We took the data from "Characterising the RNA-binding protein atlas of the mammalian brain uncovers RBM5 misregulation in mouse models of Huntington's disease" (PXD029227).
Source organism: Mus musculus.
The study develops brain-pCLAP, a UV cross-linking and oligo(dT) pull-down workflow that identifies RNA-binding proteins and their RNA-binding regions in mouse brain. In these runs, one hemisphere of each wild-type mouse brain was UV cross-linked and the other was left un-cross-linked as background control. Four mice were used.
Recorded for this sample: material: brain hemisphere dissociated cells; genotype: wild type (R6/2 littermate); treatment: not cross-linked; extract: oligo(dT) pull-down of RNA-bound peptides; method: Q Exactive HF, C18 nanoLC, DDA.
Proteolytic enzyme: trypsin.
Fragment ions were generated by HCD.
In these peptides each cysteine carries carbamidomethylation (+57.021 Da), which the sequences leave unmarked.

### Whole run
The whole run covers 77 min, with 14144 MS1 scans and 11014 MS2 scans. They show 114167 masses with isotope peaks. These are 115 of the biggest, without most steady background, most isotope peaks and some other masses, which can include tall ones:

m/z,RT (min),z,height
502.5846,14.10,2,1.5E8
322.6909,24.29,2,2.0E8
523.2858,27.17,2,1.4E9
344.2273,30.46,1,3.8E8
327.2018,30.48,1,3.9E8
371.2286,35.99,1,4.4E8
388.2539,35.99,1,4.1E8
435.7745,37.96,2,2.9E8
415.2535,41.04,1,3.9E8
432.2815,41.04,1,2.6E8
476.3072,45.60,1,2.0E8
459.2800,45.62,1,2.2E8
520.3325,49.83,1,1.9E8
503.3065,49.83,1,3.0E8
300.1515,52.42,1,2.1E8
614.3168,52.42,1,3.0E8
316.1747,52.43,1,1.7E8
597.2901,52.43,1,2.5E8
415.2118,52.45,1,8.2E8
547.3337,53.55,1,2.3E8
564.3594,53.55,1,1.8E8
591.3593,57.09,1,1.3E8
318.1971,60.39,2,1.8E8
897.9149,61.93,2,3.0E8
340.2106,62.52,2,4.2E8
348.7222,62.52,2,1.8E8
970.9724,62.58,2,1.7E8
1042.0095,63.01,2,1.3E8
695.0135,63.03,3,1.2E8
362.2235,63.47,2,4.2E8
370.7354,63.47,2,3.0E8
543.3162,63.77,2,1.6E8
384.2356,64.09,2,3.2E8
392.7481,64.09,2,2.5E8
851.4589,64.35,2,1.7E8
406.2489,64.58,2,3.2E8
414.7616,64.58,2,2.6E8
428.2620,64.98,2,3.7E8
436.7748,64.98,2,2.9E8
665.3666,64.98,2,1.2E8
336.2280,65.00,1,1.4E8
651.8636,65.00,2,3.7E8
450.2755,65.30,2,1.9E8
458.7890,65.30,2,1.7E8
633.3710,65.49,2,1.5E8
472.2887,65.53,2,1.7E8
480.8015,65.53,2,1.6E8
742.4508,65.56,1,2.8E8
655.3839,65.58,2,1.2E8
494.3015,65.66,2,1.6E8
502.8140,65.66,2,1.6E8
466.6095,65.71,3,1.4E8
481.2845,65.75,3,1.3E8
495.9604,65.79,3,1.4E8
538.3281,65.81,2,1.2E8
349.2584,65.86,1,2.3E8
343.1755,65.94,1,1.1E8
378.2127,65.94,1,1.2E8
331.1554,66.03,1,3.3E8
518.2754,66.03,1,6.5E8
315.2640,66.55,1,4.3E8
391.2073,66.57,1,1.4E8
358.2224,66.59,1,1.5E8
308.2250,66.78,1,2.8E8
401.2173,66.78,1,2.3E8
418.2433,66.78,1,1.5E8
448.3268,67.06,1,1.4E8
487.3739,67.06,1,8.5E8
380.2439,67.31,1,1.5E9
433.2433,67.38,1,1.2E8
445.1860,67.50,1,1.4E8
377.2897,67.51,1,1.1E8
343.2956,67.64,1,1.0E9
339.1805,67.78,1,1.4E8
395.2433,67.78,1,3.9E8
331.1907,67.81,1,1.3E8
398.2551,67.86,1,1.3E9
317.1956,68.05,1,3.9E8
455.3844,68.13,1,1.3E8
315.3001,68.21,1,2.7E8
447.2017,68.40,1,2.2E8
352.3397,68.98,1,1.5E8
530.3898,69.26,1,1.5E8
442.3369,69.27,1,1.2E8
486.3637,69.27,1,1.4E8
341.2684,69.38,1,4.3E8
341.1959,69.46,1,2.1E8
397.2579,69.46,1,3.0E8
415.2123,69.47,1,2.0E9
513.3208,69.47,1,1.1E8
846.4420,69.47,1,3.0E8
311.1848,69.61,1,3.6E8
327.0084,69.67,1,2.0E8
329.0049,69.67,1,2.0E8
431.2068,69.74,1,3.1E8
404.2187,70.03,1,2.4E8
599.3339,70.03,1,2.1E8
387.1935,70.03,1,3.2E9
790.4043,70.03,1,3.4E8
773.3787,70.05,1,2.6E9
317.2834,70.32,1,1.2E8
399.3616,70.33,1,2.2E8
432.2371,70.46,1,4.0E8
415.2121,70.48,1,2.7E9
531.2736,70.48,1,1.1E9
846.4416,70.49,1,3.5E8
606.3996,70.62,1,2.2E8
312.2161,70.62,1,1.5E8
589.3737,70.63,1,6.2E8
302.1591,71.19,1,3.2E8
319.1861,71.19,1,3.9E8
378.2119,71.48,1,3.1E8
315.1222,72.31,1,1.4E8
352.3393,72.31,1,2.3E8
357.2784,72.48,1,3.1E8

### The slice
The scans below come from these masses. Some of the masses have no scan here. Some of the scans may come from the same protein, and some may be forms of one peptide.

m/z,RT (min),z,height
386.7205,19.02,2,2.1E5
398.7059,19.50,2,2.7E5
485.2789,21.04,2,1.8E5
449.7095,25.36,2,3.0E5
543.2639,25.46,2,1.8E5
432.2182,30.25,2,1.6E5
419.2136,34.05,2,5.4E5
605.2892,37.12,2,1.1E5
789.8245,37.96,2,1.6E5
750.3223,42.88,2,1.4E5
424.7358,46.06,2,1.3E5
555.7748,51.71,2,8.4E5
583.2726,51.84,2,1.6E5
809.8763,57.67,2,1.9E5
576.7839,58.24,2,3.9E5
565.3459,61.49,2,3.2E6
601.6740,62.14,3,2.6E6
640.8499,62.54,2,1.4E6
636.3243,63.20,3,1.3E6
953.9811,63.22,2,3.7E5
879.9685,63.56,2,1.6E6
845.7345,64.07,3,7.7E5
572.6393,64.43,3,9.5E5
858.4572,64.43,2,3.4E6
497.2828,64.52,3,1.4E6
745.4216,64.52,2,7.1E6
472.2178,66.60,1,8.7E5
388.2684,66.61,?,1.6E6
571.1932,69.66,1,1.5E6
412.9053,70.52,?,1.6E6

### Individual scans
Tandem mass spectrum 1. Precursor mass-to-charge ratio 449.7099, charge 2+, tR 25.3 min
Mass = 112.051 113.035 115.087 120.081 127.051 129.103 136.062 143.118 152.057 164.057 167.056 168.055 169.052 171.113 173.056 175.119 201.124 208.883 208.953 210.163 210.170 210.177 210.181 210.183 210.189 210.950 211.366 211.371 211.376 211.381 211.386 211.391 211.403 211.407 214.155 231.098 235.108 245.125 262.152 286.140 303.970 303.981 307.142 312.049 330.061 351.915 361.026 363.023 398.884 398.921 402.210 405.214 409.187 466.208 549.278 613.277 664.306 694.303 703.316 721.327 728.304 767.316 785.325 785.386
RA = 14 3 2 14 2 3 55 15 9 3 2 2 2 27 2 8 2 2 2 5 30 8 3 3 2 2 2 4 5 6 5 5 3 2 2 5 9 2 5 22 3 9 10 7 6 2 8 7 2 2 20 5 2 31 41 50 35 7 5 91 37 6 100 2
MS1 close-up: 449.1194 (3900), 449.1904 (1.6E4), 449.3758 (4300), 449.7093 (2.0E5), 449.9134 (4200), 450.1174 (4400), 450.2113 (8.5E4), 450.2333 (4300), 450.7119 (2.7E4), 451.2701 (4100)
Fragment matches: 175.119 is y1 +R, 262.152 is y2 +S, 409.187 is y3 +M[Oxidation], 466.208 is y4 +G, 613.277 is y5 +F, 307.142 is y5(2+), 728.304 is y6 +D, 785.325 is y7 +G, 171.113 is b2 +IG, 286.140 is b3 +D, 245.125 is y2-NH3, 402.210 is y4-CH4SO, 549.278 is y5-CH4SO, 664.306 is y6-CH4SO, 721.327 is y7-CH4SO, 767.316 is y7-H2O, 143.118 is a2, 173.056 is internal GD, 120.081 is imm(F)
Rank 1: IGDFGM[Oxidation]SR
Confidence in the match: firm, 99%
Protein: NT-3 growth factor receptor (Ntrk3, Q6VNS1) (or a close relative)

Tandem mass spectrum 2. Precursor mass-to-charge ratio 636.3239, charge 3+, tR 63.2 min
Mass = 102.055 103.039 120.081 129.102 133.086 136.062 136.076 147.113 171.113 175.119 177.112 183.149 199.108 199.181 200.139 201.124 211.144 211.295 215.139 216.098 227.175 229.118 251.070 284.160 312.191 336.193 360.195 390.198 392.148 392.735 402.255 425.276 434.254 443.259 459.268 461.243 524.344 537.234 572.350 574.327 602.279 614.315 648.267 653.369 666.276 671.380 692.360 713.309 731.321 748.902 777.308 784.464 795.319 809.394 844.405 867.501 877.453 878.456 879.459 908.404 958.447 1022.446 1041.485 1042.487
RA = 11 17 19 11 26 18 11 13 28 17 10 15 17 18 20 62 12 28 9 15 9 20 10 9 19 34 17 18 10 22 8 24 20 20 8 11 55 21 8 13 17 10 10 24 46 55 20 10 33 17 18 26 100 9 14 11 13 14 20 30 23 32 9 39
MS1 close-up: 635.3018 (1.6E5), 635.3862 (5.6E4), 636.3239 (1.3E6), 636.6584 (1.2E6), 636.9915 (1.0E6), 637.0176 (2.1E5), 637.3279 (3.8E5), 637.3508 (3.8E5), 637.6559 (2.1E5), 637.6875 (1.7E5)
Fragment matches: 147.113 is y1 +K, 390.198 is y3 +NE, 537.234 is y4 +M[Oxidation], 666.276 is y5 +E, 795.319 is y6 +E, 908.404 is y7 +I, 1022.446 is y8 +N, 199.108 is b2 +TP, 312.191 is b3 +I, 425.276 is b4 +I, 524.344 is b5 +V, 671.380 is b6 +M[Oxidation], 784.464 is b7 +I, 129.102 is y1-H2O, 602.279 is y5-CH4SO, 648.267 is y5-H2O, 731.321 is y6-CH4SO, 777.308 is y6-H2O, 844.405 is y7-CH4SO, 958.447 is y8-CH4SO, 653.369 is b6-H2O, 867.501 is b8-H2O, 171.113 is a2, 183.149 is internal PI-CO, 199.181 is internal II-CO, 211.144 is internal PI, 215.139 is internal IT, 216.098 is internal TN, 227.175 is internal II, 360.195 is internal IVM[Oxidation], 461.243 is internal VM[Oxidation]IT, 102.055 is imm(E)
Rank 1: TPIIVM[Oxidation]ITNIEEM[Oxidation]NEK
Confidence in the match: firm, 99%
Protein: Tyrosine-protein phosphatase non-receptor type 5 (Ptpn5, P54830)

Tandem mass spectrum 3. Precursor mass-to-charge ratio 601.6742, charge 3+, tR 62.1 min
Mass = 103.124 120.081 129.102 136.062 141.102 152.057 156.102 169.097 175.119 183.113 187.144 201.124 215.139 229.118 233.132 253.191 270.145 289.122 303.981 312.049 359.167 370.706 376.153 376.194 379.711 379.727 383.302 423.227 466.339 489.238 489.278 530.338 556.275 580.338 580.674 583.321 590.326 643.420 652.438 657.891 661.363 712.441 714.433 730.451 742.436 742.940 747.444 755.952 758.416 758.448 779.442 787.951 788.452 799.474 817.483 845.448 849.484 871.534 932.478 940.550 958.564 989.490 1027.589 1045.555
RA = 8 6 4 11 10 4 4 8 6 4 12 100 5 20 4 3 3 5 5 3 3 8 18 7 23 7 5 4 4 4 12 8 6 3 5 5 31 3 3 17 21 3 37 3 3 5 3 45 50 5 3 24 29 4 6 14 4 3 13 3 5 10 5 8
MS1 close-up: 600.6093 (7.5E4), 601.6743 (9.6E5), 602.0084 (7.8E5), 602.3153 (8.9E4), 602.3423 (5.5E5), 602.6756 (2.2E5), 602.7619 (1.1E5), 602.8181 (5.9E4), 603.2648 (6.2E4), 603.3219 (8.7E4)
Fragment matches: none
Rank 1: not identified

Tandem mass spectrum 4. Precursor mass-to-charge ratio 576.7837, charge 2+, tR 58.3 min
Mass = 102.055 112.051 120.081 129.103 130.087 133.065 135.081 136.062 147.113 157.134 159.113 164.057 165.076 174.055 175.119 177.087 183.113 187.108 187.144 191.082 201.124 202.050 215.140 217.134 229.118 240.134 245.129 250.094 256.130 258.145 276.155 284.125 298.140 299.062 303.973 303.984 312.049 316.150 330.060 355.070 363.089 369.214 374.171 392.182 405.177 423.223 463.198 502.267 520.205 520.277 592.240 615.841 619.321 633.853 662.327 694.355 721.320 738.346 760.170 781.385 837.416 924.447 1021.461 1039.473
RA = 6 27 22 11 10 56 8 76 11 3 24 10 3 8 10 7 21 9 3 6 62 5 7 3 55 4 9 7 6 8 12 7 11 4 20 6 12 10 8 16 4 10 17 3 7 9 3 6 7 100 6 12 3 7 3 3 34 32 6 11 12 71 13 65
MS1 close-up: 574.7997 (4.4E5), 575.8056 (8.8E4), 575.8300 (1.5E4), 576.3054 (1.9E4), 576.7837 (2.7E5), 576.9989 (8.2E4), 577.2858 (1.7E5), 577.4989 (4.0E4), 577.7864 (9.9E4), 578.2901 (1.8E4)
Fragment matches: 147.113 is y1 +K, 276.155 is y2 +E, 423.223 is y3 +F, 520.277 is y4 +P, 738.346 is y5 +W[Dioxidation], 837.416 is y6 +V, 924.447 is y7 +S, 1039.473 is y8 +D, 229.118 is b2 +ID, 316.150 is b3 +S, 129.103 is y1-H2O, 130.087 is y1-NH3, 258.145 is y2-H2O, 502.267 is y4-H2O, 721.320 is y5-NH3, 1021.461 is y8-H2O, 298.140 is b3-H2O, 201.124 is a2, 159.113 is internal SV-CO, 187.108 is internal SV, 217.134 is internal PF-CO, 245.129 is internal PF, 374.171 is internal PFE, 405.177 is internal SVW[Dioxidation], 463.198 is internal W[Dioxidation]PF, 520.205 is internal DSVW[Dioxidation], 592.240 is internal W[Dioxidation]PFE, 102.055 is imm(E), 120.081 is imm(F)
Rank 1: IDSVW[Dioxidation]PFEK
Confidence in the match: good, 90%
Protein: Synaptic vesicle membrane protein VAT-1 homolog (Vat1, Q62465)

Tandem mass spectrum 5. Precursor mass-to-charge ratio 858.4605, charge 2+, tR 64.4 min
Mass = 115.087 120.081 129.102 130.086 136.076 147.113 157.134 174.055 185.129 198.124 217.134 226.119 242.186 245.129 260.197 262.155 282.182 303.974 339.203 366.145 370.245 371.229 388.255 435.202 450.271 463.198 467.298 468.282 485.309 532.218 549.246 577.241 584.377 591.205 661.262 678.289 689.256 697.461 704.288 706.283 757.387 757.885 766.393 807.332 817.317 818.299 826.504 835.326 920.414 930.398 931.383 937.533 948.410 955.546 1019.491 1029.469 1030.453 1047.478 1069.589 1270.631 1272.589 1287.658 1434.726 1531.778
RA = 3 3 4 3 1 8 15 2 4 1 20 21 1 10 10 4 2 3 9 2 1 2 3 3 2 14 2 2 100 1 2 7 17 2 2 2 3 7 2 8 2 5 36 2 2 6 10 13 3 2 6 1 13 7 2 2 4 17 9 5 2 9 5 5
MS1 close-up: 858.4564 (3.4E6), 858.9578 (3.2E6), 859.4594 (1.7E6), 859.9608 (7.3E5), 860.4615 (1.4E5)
Fragment matches: 147.113 is y1 +K, 260.197 is y2 +I, 388.255 is y3 +Q, 485.309 is y4 +P, 584.377 is y5 +V, 697.461 is y6 +I, 826.504 is y7 +E, 955.546 is y8 +E, 1069.589 is y9 +N, 1287.658 is y10 +W[Dioxidation], 1434.726 is y11 +F, 1531.778 is y12 +P, 766.393 is y12(2+), 185.129 is b2 +AL, 282.182 is b3 +P, 129.102 is y1-H2O, 130.086 is y1-NH3, 242.186 is y2-H2O, 370.245 is y3-H2O, 371.229 is y3-NH3, 467.298 is y4-H2O, 468.282 is y4-NH3, 937.533 is y8-H2O, 1270.631 is y10-NH3, 757.387 is y12-H2O(2+), 757.885 is y12-NH3(2+), 157.134 is a2, 198.124 is internal PQ-CO, 217.134 is internal PF-CO, 226.119 is internal PQ, 245.129 is internal PF, 339.203 is internal PQI, 366.145 is internal FW[Dioxidation], 463.198 is internal PFW[Dioxidation], 577.241 is internal PFW[Dioxidation]N, 591.205 is internal W[Dioxidation]NEE, 706.283 is internal PFW[Dioxidation]NE, 835.326 is internal PFW[Dioxidation]NEE, 120.081 is imm(F)
Rank 1: ALPFW[Dioxidation]NEEIVPQIK
Confidence in the match: good, 90%
Protein: Phosphoglycerate mutase 1 (Pgam1, Q9DBJ1)

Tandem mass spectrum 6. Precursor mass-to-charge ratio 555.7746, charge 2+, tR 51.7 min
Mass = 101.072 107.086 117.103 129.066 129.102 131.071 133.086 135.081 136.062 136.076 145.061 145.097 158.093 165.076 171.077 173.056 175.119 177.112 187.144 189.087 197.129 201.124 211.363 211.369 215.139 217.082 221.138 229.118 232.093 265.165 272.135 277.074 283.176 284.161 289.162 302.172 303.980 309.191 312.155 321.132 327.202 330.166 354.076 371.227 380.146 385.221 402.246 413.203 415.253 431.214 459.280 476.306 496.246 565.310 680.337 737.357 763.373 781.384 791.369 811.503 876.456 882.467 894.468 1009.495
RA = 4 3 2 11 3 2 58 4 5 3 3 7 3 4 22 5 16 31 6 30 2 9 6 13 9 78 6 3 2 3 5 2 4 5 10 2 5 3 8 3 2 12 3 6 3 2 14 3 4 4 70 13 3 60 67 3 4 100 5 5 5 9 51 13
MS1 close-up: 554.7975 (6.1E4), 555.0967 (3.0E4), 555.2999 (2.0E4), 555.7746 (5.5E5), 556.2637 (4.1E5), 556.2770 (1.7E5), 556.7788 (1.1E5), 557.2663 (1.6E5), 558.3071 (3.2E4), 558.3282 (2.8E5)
Fragment matches: 175.119 is y1 +R, 289.162 is y2 +N, 402.246 is y3 +L, 565.310 is y4 +Y, 680.337 is y5 +D, 781.384 is y6 +T, 894.468 is y7 +L, 1009.495 is y8 +D, 217.082 is b2 +TD, 330.166 is b3 +L, 431.214 is b4 +T, 158.093 is y1-NH3, 272.135 is y2-NH3, 385.221 is y3-NH3, 763.373 is y6-H2O, 876.456 is y7-H2O, 496.246 is y8-H2O(2+), 312.155 is b3-H2O, 413.203 is b4-H2O, 189.087 is a2, 302.172 is a3, 187.144 is internal LT-CO, 197.129 is internal LT-H2O, 201.124 is internal DL-CO, 215.139 is internal LT, 229.118 is internal DL, 380.146 is internal TDY, 136.076 is imm(Y)
Rank 1: TDLTDYLNR
Confidence in the match: firm, 99%
Protein: Cytochrome b-c1 complex subunit 1, mitochondrial (Uqcrc1, Q9CZ13)

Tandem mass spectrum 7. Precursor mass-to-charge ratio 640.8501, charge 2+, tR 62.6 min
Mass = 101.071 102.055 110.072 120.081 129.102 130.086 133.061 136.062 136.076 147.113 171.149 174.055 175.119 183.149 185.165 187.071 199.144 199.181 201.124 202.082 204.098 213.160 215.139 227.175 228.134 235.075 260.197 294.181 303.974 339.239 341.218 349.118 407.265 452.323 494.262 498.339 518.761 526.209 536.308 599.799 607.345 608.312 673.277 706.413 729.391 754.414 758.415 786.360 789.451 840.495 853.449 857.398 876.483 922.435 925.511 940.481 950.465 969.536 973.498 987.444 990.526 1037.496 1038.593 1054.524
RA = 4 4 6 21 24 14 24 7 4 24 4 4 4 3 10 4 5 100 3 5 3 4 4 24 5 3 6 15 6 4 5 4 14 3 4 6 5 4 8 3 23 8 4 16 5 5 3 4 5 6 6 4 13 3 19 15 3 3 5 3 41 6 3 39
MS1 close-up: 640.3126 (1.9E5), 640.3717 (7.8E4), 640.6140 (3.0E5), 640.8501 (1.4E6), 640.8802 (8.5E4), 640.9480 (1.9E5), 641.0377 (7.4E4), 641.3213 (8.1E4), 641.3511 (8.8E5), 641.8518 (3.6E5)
Fragment matches: 147.113 is y1 +K, 260.197 is y2 +L, 407.265 is y3 +F, 536.308 is y4 +E, 607.345 is y5 +A, 706.413 is y6 +V, 853.449 is y7 +M[Oxidation], 940.481 is y8 +S, 1054.524 is y9 +N, 227.175 is b2 +LI, 341.218 is b3 +N, 129.102 is y1-H2O, 130.086 is y1-NH3, 789.451 is y7-CH4SO, 876.483 is y8-CH4SO, 990.526 is y9-CH4SO, 1037.496 is y9-NH3, 518.761 is y9-H2O(2+), 199.181 is a2, 202.082 is internal NS, 228.134 is internal IN, 235.075 is internal SM[Oxidation], 349.118 is internal NSM[Oxidation], 102.055 is imm(E), 120.081 is imm(F)
Rank 1: LINSM[Oxidation]VAEFLK
Confidence in the match: firm, 99%
Protein: Adenylyl cyclase-associated protein 2 (Cap2, Q9CYT6)

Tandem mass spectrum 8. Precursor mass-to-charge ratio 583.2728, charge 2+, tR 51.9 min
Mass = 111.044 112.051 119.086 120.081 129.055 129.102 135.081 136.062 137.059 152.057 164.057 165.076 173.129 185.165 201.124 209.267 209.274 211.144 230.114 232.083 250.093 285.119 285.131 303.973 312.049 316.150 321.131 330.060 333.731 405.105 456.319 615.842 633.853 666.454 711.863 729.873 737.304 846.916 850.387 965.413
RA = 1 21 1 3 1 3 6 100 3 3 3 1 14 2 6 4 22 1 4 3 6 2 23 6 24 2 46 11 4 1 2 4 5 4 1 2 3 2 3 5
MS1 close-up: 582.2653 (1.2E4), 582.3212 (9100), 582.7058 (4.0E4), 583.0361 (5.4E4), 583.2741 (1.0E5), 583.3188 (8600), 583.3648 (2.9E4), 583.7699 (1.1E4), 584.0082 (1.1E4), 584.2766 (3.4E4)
Fragment matches: 737.304 is y5, 850.387 is y6 +L, 965.413 is y7 +D, 201.124 is b2 +SL, 316.150 is b3 +D, 173.129 is a2
Rank 1: SLDLSW[Dioxidation]CPR
Confidence in the match: speculative, 30%
Protein: F-box/LRR-repeat protein 16 (Fbxl16, A2RT62), if the peptide is right

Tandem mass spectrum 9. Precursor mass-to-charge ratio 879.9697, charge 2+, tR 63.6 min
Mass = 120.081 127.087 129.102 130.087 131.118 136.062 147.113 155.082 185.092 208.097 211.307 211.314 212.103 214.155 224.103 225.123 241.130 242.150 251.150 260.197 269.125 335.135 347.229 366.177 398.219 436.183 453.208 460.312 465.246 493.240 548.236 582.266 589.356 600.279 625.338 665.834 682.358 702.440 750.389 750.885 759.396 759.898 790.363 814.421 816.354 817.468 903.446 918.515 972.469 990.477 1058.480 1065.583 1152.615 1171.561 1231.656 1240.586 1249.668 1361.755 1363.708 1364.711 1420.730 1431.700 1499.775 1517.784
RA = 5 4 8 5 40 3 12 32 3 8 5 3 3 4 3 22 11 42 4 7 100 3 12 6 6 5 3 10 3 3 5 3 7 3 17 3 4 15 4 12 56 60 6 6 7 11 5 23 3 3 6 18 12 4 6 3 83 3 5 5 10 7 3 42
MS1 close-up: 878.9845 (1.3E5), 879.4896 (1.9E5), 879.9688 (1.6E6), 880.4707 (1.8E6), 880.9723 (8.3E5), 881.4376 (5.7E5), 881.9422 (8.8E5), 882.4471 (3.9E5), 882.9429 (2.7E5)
Fragment matches: 147.113 is y1 +K, 260.197 is y2 +L, 347.229 is y3 +S, 460.312 is y4 +L, 589.356 is y5 +E, 702.440 is y6 +L, 817.468 is y7 +D, 918.515 is y8 +T, 1065.583 is y9 +F, 1152.615 is y10 +S, 1249.668 is y11 +P, 625.338 is y11(2+), 1363.708 is y12 +N, 682.358 is y12(2+), 1420.730 is y13 +G, 1517.784 is y14 +P, 759.396 is y14(2+), 242.150 is b2 +IQ, 129.102 is y1-H2O, 130.087 is y1-NH3, 1231.656 is y11-H2O, 1499.775 is y14-H2O, 750.389 is y14-H2O(2+), 750.885 is y14-NH3(2+), 814.421 is y15-H2O(2+), 225.123 is b2-NH3, 493.240 is b5-NH3, 214.155 is a2, 127.087 is internal PG-CO, 155.082 is internal PG, 185.092 is internal PS, 212.103 is internal NP, 269.125 is internal PGN, 366.177 is internal PGNP, 453.208 is internal PGNPS, 548.236 is internal PSFTD, 600.279 is internal PGNPSF, 120.081 is imm(F), 759.898 is y14(2+) 13C, 1364.711 is y12 13C
Rank 1: IQPGNPSFTDLELSLK
Confidence in the match: firm, 99%
Protein: AP complex subunit beta (Ap1b1, Q8CC13)

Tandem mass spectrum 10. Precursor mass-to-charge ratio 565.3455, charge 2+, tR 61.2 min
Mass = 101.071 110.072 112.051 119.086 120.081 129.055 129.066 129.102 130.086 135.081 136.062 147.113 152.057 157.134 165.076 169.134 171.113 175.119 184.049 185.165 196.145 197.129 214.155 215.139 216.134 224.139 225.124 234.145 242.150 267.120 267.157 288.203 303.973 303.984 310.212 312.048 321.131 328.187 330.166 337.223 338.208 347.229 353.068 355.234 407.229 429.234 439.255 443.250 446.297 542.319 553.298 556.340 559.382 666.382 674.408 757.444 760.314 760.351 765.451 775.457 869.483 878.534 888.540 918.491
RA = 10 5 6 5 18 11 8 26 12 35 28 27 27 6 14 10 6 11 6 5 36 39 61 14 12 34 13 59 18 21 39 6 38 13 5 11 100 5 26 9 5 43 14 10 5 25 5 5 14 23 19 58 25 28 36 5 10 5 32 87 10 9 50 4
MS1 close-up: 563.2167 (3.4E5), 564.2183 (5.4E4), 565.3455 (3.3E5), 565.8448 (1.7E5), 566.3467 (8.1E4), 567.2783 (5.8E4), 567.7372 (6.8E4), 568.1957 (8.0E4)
Fragment matches: 147.113 is y1 +K, 234.145 is y2 +S, 347.229 is y3 +I, 446.297 is y4 +V, 559.382 is y5 +L, 674.408 is y6 +D, 775.457 is y7 +T, 888.540 is y8 +I, 242.150 is b2 +QL, 355.234 is b3 +I, 129.102 is y1-H2O, 130.086 is y1-NH3, 216.134 is y2-H2O, 757.444 is y7-H2O, 224.139 is b2-H2O, 225.124 is b2-NH3, 337.223 is b3-H2O, 338.208 is b3-NH3, 439.255 is b4-NH3, 553.298 is b5-H2O, 666.382 is b6-H2O, 765.451 is b7-H2O, 878.534 is b8-H2O, 101.071 is a1, 214.155 is a2, 556.340 is precursor-H2O(2+), 197.129 is internal IT-H2O, 215.139 is internal IT, 328.187 is internal DLV, 330.166 is internal ITD, 429.234 is internal TDLV, 443.250 is internal LITD
Rank 1: QLITDLVISK
Confidence in the match: firm, 99%
Protein: Synapsin-2 (Syn2, Q64332)

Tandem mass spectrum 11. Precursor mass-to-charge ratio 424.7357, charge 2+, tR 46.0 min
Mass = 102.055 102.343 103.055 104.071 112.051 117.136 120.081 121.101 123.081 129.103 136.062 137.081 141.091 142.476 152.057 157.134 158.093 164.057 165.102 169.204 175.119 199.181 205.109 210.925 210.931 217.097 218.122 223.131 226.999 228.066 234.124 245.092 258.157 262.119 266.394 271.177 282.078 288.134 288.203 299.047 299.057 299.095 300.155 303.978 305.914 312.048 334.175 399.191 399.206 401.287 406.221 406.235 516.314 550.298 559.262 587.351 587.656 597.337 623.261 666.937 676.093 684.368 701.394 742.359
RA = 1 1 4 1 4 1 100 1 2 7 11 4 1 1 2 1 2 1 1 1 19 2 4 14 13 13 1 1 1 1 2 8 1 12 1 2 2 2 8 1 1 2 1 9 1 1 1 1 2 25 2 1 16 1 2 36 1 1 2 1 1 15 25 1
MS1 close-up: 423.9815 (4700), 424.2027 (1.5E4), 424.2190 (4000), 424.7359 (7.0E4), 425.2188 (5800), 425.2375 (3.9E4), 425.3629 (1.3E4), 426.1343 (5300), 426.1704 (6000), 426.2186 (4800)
Fragment matches: 175.119 is y1 +R, 288.203 is y2 +L, 401.287 is y3 +L, 516.314 is y4 +D, 587.351 is y5 +A, 701.394 is y6 +N, 262.119 is b2 +FN, 158.093 is y1-NH3, 271.177 is y2-NH3, 684.368 is y6-NH3, 245.092 is b2-NH3, 234.124 is a2, 300.155 is internal ADL, 120.081 is imm(F)
Rank 1: FNADLLR
Confidence in the match: firm, 99%
Protein: BMP/retinoic acid-inducible neural-specific protein 1 (Brinp1, Q920P3)

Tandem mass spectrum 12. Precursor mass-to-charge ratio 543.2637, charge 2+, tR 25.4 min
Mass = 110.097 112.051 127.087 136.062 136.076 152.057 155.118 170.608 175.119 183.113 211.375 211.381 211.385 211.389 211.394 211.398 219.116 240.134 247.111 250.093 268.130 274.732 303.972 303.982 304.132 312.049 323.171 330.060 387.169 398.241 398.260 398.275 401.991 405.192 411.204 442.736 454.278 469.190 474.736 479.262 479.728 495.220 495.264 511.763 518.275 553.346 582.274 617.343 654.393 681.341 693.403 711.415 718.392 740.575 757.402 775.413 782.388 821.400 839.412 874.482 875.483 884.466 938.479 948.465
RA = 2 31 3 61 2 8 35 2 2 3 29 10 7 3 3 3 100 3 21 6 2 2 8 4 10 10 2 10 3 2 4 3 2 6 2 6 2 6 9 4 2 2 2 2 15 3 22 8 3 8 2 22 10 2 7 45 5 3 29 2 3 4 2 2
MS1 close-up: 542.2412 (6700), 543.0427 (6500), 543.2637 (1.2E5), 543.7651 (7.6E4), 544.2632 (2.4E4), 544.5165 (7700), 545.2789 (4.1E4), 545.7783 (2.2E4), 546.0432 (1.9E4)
Fragment matches: 175.119 is y1 +R, 469.190 is y3 +MM[Dioxidation], 582.274 is y4 +I, 681.341 is y5 +V, 782.388 is y6 +T, 839.412 is y7 +G, 938.479 is y8 +V, 247.111 is b2 +M[Oxidation]V, 304.132 is b3 +G, 821.400 is y7-H2O, 411.204 is y7-H2O(2+), 183.113 is b2-CH4SO, 240.134 is b3-CH4SO, 387.169 is b4-H2O, 219.116 is a2
Rank 1: M[Oxidation]VGTVIMM[Dioxidation]R
Confidence in the match: tentative, 45%
Next best: M[Oxidation]VGTVIM[Dioxidation]MR (tentative, 45%)
The site of the modification is ambiguous.
Protein: Hippocalcin-like protein 4 (Hpcal4, Q8BGZ1)

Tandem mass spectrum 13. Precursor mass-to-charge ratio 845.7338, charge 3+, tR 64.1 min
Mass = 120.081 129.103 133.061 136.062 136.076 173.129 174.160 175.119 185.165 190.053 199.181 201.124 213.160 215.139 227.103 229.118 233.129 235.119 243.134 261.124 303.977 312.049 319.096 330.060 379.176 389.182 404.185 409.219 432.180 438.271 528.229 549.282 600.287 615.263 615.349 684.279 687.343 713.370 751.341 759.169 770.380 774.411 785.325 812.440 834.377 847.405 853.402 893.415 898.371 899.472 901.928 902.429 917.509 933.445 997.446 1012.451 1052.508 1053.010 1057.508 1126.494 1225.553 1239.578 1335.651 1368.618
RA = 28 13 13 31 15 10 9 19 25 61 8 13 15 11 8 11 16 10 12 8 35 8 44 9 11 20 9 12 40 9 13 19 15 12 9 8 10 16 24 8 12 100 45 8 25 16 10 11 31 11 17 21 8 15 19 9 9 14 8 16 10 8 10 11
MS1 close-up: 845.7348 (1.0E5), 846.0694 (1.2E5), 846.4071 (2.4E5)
Fragment matches: 175.119 is y1 +R, 409.219 is y3 +SF, 684.279 is y5 +CD, 785.325 is y6 +T, 1012.451 is y8 +NI, 1126.494 is y9 +N, 1239.578 is y10 +I, 1368.618 is y11 +E, 853.402 is y14(2+) +HSI, 901.928 is y15(2+) +P, 1052.508 is y18(2+) +LST, 190.053 is b1 +[Acetyl]-M[Oxidation], 319.096 is b2 +E, 432.180 is b3 +L, 893.415 is y15-NH3(2+), 404.185 is a3, 120.081 is imm(F), 902.429 is y15(2+) 13C, 1053.010 is y18(2+) 13C
Rank 1: [Acetyl]-M[Oxidation]ELLSTPHSIEINNITCDSFR
Confidence in the match: firm, 99%
Protein: Phytanoyl-CoA hydroxylase-interacting protein (Phyhip, Q8K0S0)

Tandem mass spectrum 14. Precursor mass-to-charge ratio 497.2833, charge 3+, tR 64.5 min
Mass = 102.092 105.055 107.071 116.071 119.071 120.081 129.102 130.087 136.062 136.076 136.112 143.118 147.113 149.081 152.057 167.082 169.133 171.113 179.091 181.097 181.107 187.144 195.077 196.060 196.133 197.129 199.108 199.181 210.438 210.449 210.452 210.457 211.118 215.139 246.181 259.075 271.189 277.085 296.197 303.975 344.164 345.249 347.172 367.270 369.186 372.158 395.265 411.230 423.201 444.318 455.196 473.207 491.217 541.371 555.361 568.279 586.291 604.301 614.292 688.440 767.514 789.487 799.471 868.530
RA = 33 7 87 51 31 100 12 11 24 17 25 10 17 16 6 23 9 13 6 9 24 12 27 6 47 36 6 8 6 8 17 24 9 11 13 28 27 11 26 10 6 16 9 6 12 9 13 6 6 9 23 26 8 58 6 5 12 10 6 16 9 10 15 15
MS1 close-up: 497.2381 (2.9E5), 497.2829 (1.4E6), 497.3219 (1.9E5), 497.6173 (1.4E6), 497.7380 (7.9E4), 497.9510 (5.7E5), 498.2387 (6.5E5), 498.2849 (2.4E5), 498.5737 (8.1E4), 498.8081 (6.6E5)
Fragment matches: 147.113 is y1 +K, 246.181 is y2 +V, 345.249 is y3 +V, 444.318 is y4 +V, 541.371 is y5 +P, 271.189 is y5(2+), 688.440 is y6 +F, 789.487 is y7 +T, 277.085 is b2 +EM[Oxidation], 491.217 is b4 +LT, 604.301 is b5 +L, 129.102 is y1-H2O, 130.087 is y1-NH3, 868.530 is y8-H2O, 259.075 is b2-H2O, 372.158 is b3-H2O, 473.207 is b4-H2O, 586.291 is b5-H2O, 296.197 is internal PVV, 395.265 is internal PVVV, 120.081 is imm(F)
Rank 1: EM[Oxidation]LTLPTFPVVVK
Confidence in the match: firm, 99%
Protein: Synapsin-2 (Syn2, Q64332)

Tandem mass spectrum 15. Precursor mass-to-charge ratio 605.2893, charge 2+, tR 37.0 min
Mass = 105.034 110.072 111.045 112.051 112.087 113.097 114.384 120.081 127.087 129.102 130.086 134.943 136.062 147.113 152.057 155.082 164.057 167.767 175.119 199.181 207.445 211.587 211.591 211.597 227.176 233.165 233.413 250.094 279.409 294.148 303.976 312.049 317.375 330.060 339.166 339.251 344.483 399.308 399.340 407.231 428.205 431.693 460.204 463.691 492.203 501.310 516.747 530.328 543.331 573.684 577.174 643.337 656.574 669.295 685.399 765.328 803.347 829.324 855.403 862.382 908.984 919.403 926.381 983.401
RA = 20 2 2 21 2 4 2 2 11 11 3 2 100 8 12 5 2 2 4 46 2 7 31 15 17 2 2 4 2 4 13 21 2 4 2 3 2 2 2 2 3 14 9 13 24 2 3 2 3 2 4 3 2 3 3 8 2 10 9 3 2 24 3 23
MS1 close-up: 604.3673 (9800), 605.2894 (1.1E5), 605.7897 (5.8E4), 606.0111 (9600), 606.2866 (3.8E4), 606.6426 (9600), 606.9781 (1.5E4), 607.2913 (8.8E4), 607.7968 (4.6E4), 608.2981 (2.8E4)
Fragment matches: 147.113 is y1 +K, 294.148 is y2 +M[Oxidation], 407.231 is y3 +I, 669.295 is y5 +M[Oxidation]D, 829.324 is y6 +C, 926.381 is y7 +P, 463.691 is y7(2+), 983.401 is y8 +G, 492.203 is y8(2+), 227.176 is b2 +LL, 803.347 is b7, 129.102 is y1-H2O, 130.086 is y1-NH3, 765.328 is y6-CH4SO, 862.382 is y7-CH4SO, 431.693 is y7-CH4SO(2+), 919.403 is y8-CH4SO, 460.204 is y8-CH4SO(2+), 199.181 is a2
Rank 1: LLGPCM[Oxidation]DIM[Oxidation]K
Confidence in the match: firm, 99%
Protein: cAMP-dependent protein kinase type II-alpha regulatory subunit (Prkar2a, P12367)

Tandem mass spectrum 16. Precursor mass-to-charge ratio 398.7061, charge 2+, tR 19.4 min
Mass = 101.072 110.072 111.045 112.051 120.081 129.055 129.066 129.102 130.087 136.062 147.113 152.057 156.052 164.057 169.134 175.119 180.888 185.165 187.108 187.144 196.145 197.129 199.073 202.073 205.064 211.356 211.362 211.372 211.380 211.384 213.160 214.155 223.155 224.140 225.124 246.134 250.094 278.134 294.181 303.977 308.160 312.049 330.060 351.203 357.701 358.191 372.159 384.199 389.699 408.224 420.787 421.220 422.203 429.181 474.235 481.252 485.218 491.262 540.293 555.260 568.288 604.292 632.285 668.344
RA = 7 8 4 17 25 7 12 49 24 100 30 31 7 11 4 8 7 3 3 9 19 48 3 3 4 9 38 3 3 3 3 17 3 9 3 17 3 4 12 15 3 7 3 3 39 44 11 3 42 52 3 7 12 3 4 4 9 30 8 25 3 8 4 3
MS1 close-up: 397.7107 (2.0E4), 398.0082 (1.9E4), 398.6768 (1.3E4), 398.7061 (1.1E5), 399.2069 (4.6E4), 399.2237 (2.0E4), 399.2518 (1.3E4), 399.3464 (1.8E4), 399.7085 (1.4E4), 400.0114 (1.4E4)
Fragment matches: 147.113 is y1 +K, 294.181 is y2 +F, 351.203 is y3 +G, 408.224 is y4 +G, 555.260 is y5 +M[Oxidation], 278.134 is y5(2+), 668.344 is y6 +I, 129.102 is y1-H2O, 130.087 is y1-NH3, 491.262 is y5-CH4SO, 246.134 is y5-CH4SO(2+), 224.140 is b2-H2O, 225.124 is b2-NH3, 372.159 is b3-NH3, 429.181 is b4-NH3, 485.218 is b5-H2O, 632.285 is b6-H2O, 101.072 is a1, 214.155 is a2, 389.699 is precursor-H2O(2+), 120.081 is imm(F)
Rank 1: QIM[Oxidation]GGFK
Confidence in the match: firm, 99%
Protein: Protein kinase C and casein kinase substrate in neurons protein 1 (Pacsin1, Q61644)

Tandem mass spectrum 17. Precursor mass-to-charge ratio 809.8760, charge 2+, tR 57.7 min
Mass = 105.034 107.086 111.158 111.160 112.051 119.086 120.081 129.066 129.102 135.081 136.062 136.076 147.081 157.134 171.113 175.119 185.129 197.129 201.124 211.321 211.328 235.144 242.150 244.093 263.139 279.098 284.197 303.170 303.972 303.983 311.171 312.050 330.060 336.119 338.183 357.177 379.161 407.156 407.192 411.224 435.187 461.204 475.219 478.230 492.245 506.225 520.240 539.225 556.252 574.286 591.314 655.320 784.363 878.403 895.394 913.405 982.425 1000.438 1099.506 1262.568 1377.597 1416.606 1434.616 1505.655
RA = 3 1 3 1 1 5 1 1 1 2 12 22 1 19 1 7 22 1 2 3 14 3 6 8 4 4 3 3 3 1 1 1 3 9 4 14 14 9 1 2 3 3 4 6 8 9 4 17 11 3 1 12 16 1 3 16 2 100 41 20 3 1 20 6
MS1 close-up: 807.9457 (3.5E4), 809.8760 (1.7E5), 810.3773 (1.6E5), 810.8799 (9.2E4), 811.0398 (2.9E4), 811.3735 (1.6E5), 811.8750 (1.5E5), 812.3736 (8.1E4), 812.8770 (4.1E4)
Fragment matches: 175.119 is y1 +R, 338.183 is y2 +Y, 556.252 is y3 +W[Dioxidation], 655.320 is y4 +V, 784.363 is y5 +E, 913.405 is y6 +E, 1000.438 is y7 +S, 1099.506 is y8 +V, 1262.568 is y9 +Y, 1377.597 is y10 +D, 1434.616 is y11 +G, 1505.655 is y12 +A, 185.129 is b2 +IA, 242.150 is b3 +G, 357.177 is b4 +D, 520.240 is b5 +Y, 539.225 is y3-NH3, 895.394 is y6-H2O, 982.425 is y7-H2O, 1416.606 is y11-H2O, 157.134 is a2, 492.245 is a5, 129.066 is internal AG, 235.144 is internal YV-CO, 244.093 is internal AGD, 263.139 is internal YV, 279.098 is internal DY, 336.119 is internal GDY, 407.156 is internal AGDY, 435.187 is internal GDYV, 136.076 is imm(Y)
Rank 1: IAGDYVSEEVW[Dioxidation]YR
Confidence in the match: good, 90%
Protein: AP-2 complex subunit alpha-1 (Ap2a1, P17426) (or a close relative)

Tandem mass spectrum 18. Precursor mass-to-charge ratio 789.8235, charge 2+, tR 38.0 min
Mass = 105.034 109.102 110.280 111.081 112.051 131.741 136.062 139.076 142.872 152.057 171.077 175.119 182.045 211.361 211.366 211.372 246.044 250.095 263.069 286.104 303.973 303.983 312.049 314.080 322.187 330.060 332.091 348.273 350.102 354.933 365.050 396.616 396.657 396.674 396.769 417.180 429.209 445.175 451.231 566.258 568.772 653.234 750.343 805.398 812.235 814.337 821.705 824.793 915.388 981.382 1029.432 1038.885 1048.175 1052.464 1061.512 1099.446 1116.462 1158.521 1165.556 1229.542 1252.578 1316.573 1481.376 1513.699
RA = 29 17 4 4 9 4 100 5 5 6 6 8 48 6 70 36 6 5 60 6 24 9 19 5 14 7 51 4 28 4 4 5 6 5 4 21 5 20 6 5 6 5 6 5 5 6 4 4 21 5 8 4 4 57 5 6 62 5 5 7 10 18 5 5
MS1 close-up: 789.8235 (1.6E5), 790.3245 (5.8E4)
Fragment matches: 175.119 is y1 +R, 322.187 is y2 +F, 451.231 is y3 +E, 566.258 is y4 +D, 814.337 is y6 +TM[Oxidation], 915.388 is y7 +T, 1029.432 is y8 +N, 1116.462 is y9 +S, 1229.542 is y10 +I, 1316.573 is y11 +S, 263.069 is b2 +DM[Oxidation], 350.102 is b3 +S, 750.343 is y6-CH4SO, 1052.464 is y9-CH4SO, 1099.446 is y9-NH3, 1165.556 is y10-CH4SO, 1252.578 is y11-CH4SO, 286.104 is b3-CH4SO, 332.091 is b3-H2O, 445.175 is b4-H2O
Rank 1: DM[Oxidation]SISNTTM[Oxidation]DEFR
Confidence in the match: firm, 99%
Protein: Cullin-3 (Cul3, Q9JLV5)

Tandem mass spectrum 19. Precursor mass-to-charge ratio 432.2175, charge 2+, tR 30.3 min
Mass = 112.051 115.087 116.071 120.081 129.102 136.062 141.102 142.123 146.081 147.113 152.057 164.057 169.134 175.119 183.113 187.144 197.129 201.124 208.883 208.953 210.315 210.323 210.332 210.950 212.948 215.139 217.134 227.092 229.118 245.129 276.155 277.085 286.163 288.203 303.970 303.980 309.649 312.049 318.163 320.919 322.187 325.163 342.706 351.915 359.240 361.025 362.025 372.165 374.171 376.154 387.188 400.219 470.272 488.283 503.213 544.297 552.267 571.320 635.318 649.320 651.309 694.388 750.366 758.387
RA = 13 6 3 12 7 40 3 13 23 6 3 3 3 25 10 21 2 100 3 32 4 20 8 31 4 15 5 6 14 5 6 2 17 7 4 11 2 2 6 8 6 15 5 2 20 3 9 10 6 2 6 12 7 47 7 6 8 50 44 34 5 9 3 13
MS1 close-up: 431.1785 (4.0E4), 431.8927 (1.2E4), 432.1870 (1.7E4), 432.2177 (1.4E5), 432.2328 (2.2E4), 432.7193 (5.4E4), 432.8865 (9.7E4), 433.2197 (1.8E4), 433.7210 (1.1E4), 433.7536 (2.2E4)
Fragment matches: 175.119 is y1 +R, 288.203 is y2 +I, 359.240 is y3 +A, 488.283 is y4 +E, 635.318 is y5 +M[Oxidation], 318.163 is y5(2+), 229.118 is b2 +DL, 376.154 is b3 +M[Oxidation], 470.272 is y4-H2O, 571.320 is y5-CH4SO, 286.163 is y5-CH4SO(2+), 309.649 is y5-NH3(2+), 201.124 is a2, 400.219 is precursor-CH4SO(2+)
Rank 1: DLM[Oxidation]EAIR
Confidence in the match: firm, 98%
Protein: Migration and invasion enhancer 1 (Mien1, Q9CQ86)

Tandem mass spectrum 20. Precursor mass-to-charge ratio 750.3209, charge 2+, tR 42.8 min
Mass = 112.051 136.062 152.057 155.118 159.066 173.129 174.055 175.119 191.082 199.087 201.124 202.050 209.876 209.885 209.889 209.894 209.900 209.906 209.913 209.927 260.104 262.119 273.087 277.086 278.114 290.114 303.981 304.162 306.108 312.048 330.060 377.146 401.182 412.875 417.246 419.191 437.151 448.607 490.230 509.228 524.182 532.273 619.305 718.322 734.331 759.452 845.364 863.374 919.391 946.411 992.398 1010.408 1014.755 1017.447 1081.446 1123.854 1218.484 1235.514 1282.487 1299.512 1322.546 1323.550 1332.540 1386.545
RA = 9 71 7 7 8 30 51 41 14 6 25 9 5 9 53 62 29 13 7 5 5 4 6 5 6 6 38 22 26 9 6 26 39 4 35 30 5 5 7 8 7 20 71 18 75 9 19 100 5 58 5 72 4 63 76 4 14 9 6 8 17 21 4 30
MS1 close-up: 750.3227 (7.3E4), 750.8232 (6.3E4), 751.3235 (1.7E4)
Fragment matches: 175.119 is y1 +R, 304.162 is y2 +E, 417.246 is y3 +L, 532.273 is y4 +D, 619.305 is y5 +S, 734.331 is y6 +D, 863.374 is y7 +E, 1010.408 is y8 +M[Oxidation], 1081.446 is y9 +A, 1299.512 is y10 +W[Dioxidation], 1386.545 is y11 +S, 201.124 is b2 +IS, 419.191 is b3 +W[Dioxidation], 490.230 is b4 +A, 845.364 is y7-H2O, 946.411 is y8-CH4SO, 992.398 is y8-H2O, 1017.447 is y9-CH4SO, 1235.514 is y10-CH4SO, 1282.487 is y10-NH3, 1322.546 is y11-CH4SO, 401.182 is b3-H2O, 173.129 is a2, 718.322 is precursor-CH4SO(2+), 262.119 is internal W[Dioxidation]A-CO, 277.086 is internal M[Oxidation]E, 278.114 is internal SW[Dioxidation]-CO, 290.114 is internal W[Dioxidation]A, 306.108 is internal SW[Dioxidation], 377.146 is internal SW[Dioxidation]A, 437.151 is internal W[Dioxidation]AM[Oxidation], 524.182 is internal SW[Dioxidation]AM[Oxidation], 1323.550 is y11-CH4SO 13C
Rank 1: ISW[Dioxidation]AM[Oxidation]EDSDLER
Confidence in the match: good, 90%
Protein: Phytanoyl-CoA hydroxylase-interacting protein (Phyhip, Q8K0S0)

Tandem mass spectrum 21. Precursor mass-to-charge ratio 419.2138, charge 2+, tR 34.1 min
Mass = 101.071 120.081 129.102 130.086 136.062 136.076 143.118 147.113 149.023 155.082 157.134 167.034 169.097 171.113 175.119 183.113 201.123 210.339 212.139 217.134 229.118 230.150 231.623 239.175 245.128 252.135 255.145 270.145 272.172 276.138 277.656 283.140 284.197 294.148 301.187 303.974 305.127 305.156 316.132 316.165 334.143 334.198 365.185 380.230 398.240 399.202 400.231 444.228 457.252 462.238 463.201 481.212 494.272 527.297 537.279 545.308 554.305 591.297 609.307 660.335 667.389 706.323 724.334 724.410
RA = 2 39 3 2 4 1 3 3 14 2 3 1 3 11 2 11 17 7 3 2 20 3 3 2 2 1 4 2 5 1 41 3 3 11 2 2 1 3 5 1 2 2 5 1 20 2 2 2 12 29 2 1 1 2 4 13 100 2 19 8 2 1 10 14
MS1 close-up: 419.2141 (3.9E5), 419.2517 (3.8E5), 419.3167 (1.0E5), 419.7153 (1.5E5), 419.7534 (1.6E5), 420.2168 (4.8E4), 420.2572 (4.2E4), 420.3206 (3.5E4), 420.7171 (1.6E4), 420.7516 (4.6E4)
Fragment matches: 147.113 is y1 +K, 294.148 is y2 +M[Oxidation], 365.185 is y3 +A, 462.238 is y4 +P, 231.623 is y4(2+), 609.307 is y5 +F, 305.156 is y5(2+), 724.334 is y6 +D, 229.118 is b2 +LD, 129.102 is y1-H2O, 130.086 is y1-NH3, 230.150 is y2-CH4SO, 276.138 is y2-H2O, 301.187 is y3-CH4SO, 398.240 is y4-CH4SO, 444.228 is y4-H2O, 545.308 is y5-CH4SO, 660.335 is y6-CH4SO, 706.323 is y6-H2O, 201.123 is a2, 316.132 is internal PAM[Oxidation], 316.165 is internal FPA, 463.201 is internal FPAM[Oxidation], 120.081 is imm(F)
Rank 1: LDFPAM[Oxidation]K
Confidence in the match: firm, 99%
Protein: Lactoylglutathione lyase (Glo1, Q9CPU0)
Likely co-fragmented peptide: LGLPGQPR [z=2] - 171.113 is b2, 175.119 is y1, 272.172 is y2, 284.197 is b3, 400.231 is y3, 457.252 is y4, 554.305 is y5, 667.389 is y6, 724.410 is y7

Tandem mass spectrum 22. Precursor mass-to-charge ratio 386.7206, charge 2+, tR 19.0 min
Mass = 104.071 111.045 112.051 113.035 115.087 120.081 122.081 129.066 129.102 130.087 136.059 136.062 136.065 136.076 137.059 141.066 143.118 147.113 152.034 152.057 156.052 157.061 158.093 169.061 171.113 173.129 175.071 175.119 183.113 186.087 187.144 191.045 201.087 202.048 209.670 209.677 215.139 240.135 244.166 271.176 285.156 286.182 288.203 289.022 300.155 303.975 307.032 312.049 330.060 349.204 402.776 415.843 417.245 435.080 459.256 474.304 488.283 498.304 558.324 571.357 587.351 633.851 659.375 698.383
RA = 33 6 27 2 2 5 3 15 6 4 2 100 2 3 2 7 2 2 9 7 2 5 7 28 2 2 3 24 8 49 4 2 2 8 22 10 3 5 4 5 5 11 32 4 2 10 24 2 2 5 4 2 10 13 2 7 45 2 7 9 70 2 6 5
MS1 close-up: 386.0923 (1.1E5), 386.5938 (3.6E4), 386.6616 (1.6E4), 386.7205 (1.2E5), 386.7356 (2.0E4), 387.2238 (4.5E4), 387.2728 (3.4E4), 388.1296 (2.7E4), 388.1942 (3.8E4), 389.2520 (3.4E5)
Fragment matches: 175.119 is y1 +R, 288.203 is y2 +L, 417.245 is y3 +E, 488.283 is y4 +A, 587.351 is y5 +V, 186.087 is b2 +GQ, 285.156 is b3 +V, 271.176 is y2-NH3, 698.383 is y6-NH3, 349.204 is y6-H2O(2+), 169.061 is b2-NH3, 158.093 is a2, 143.118 is internal VA-CO, 171.113 is internal VA, 201.087 is internal AE, 300.155 is internal VAE
Rank 1: GQVAELR
Confidence in the match: firm, 98%
Protein: Tetratricopeptide repeat protein 7B (Ttc7b, E9Q6P5) (or a close relative)

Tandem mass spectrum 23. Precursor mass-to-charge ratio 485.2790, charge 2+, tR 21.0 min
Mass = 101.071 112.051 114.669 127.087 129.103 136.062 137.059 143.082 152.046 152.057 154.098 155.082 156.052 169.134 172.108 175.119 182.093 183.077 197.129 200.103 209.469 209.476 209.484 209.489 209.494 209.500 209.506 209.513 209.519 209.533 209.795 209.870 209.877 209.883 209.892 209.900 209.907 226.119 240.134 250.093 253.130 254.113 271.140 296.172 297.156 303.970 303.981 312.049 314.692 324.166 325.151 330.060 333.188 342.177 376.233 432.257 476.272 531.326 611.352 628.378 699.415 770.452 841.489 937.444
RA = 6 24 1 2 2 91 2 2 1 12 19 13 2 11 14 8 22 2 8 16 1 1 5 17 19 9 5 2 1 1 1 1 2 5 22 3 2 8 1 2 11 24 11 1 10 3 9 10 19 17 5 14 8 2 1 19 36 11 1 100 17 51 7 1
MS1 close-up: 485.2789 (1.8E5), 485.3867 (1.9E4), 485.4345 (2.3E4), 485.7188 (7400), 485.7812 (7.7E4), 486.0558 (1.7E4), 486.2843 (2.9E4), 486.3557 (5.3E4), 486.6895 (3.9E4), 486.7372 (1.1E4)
Fragment matches: 175.119 is y1 +R, 333.188 is y3 +SA, 432.257 is y4 +V, 531.326 is y5 +V, 628.378 is y6 +P, 314.692 is y6(2+), 699.415 is y7 +A, 770.452 is y8 +A, 841.489 is y9 +A, 200.103 is b2 +QA, 271.140 is b3 +A, 342.177 is b4 +A, 611.352 is y6-NH3, 182.093 is b2-H2O, 183.077 is b2-NH3, 253.130 is b3-H2O, 254.113 is b3-NH3, 324.166 is b4-H2O, 325.151 is b4-NH3, 101.071 is a1, 172.108 is a2, 476.272 is precursor-H2O(2+), 143.082 is internal AA, 169.134 is internal PV-CO, 197.129 is internal PV, 240.134 is internal AAP
Rank 1: QAAAPVVSAR
Confidence in the match: firm, 99%
Protein: WD repeat-containing protein 7 (Wdr7, Q920I9)

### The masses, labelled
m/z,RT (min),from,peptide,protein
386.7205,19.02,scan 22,GQVAELR,Ttc7b (or a close relative)
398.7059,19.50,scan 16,QIM[Oxidation]GGFK,Pacsin1
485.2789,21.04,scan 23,QAAAPVVSAR,Wdr7
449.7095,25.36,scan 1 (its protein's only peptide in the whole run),IGDFGM[Oxidation]SR,Ntrk3 (or a close relative) (rests on one peptide)
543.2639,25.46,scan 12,M[Oxidation]VGTVIMM[Dioxidation]R (site uncertain),Hpcal4
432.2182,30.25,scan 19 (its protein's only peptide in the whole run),DLM[Oxidation]EAIR,Mien1 (rests on one peptide)
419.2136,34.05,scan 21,LDFPAM[Oxidation]K,Glo1
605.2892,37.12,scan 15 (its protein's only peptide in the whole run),LLGPCM[Oxidation]DIM[Oxidation]K,Prkar2a (rests on one peptide)
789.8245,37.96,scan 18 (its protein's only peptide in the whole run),DM[Oxidation]SISNTTM[Oxidation]DEFR,Cul3 (rests on one peptide)
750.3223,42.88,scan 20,ISW[Dioxidation]AM[Oxidation]EDSDLER,Phyhip
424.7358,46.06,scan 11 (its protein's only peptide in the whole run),FNADLLR,Brinp1 (rests on one peptide)
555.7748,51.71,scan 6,TDLTDYLNR,Uqcrc1
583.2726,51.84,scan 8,SLDLSW[Dioxidation]CPR (only a guess),"Fbxl16, if the peptide is right"
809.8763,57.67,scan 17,IAGDYVSEEVW[Dioxidation]YR,Ap2a1 (or a close relative)
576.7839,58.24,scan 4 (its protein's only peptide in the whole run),IDSVW[Dioxidation]PFEK,Vat1 (rests on one peptide)
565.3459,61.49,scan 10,QLITDLVISK,Syn2
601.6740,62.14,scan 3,unknown,-
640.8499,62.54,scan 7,LINSM[Oxidation]VAEFLK,Cap2
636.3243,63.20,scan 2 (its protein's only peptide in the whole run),TPIIVM[Oxidation]ITNIEEM[Oxidation]NEK,Ptpn5 (rests on one peptide)
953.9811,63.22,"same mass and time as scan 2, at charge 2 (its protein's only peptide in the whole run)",TPIIVM[Oxidation]ITNIEEM[Oxidation]NEK,Ptpn5 (rests on one peptide)
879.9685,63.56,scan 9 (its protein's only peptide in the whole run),IQPGNPSFTDLELSLK,Ap1b1 (rests on one peptide)
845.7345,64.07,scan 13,[Acetyl]-M[Oxidation]ELLSTPHSIEINNITCDSFR,Phyhip
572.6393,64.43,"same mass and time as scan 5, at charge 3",ALPFW[Dioxidation]NEEIVPQIK,Pgam1
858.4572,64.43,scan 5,ALPFW[Dioxidation]NEEIVPQIK,Pgam1
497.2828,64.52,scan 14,EM[Oxidation]LTLPTFPVVVK,Syn2
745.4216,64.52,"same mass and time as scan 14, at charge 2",EM[Oxidation]LTLPTFPVVVK,Syn2
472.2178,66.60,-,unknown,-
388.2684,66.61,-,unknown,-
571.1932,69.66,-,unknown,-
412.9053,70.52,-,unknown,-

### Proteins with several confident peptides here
- Scans 10 and 14: 2 peptides of Synapsin-2 (Syn2, Q64332). These scans cover residues 258-270 and 405-414 of its 586 residues.
- Scans 13 and 20: 2 peptides of Phytanoyl-CoA hydroxylase-interacting protein (Phyhip, Q8K0S0). These scans cover residues 1-33 of its 330 residues.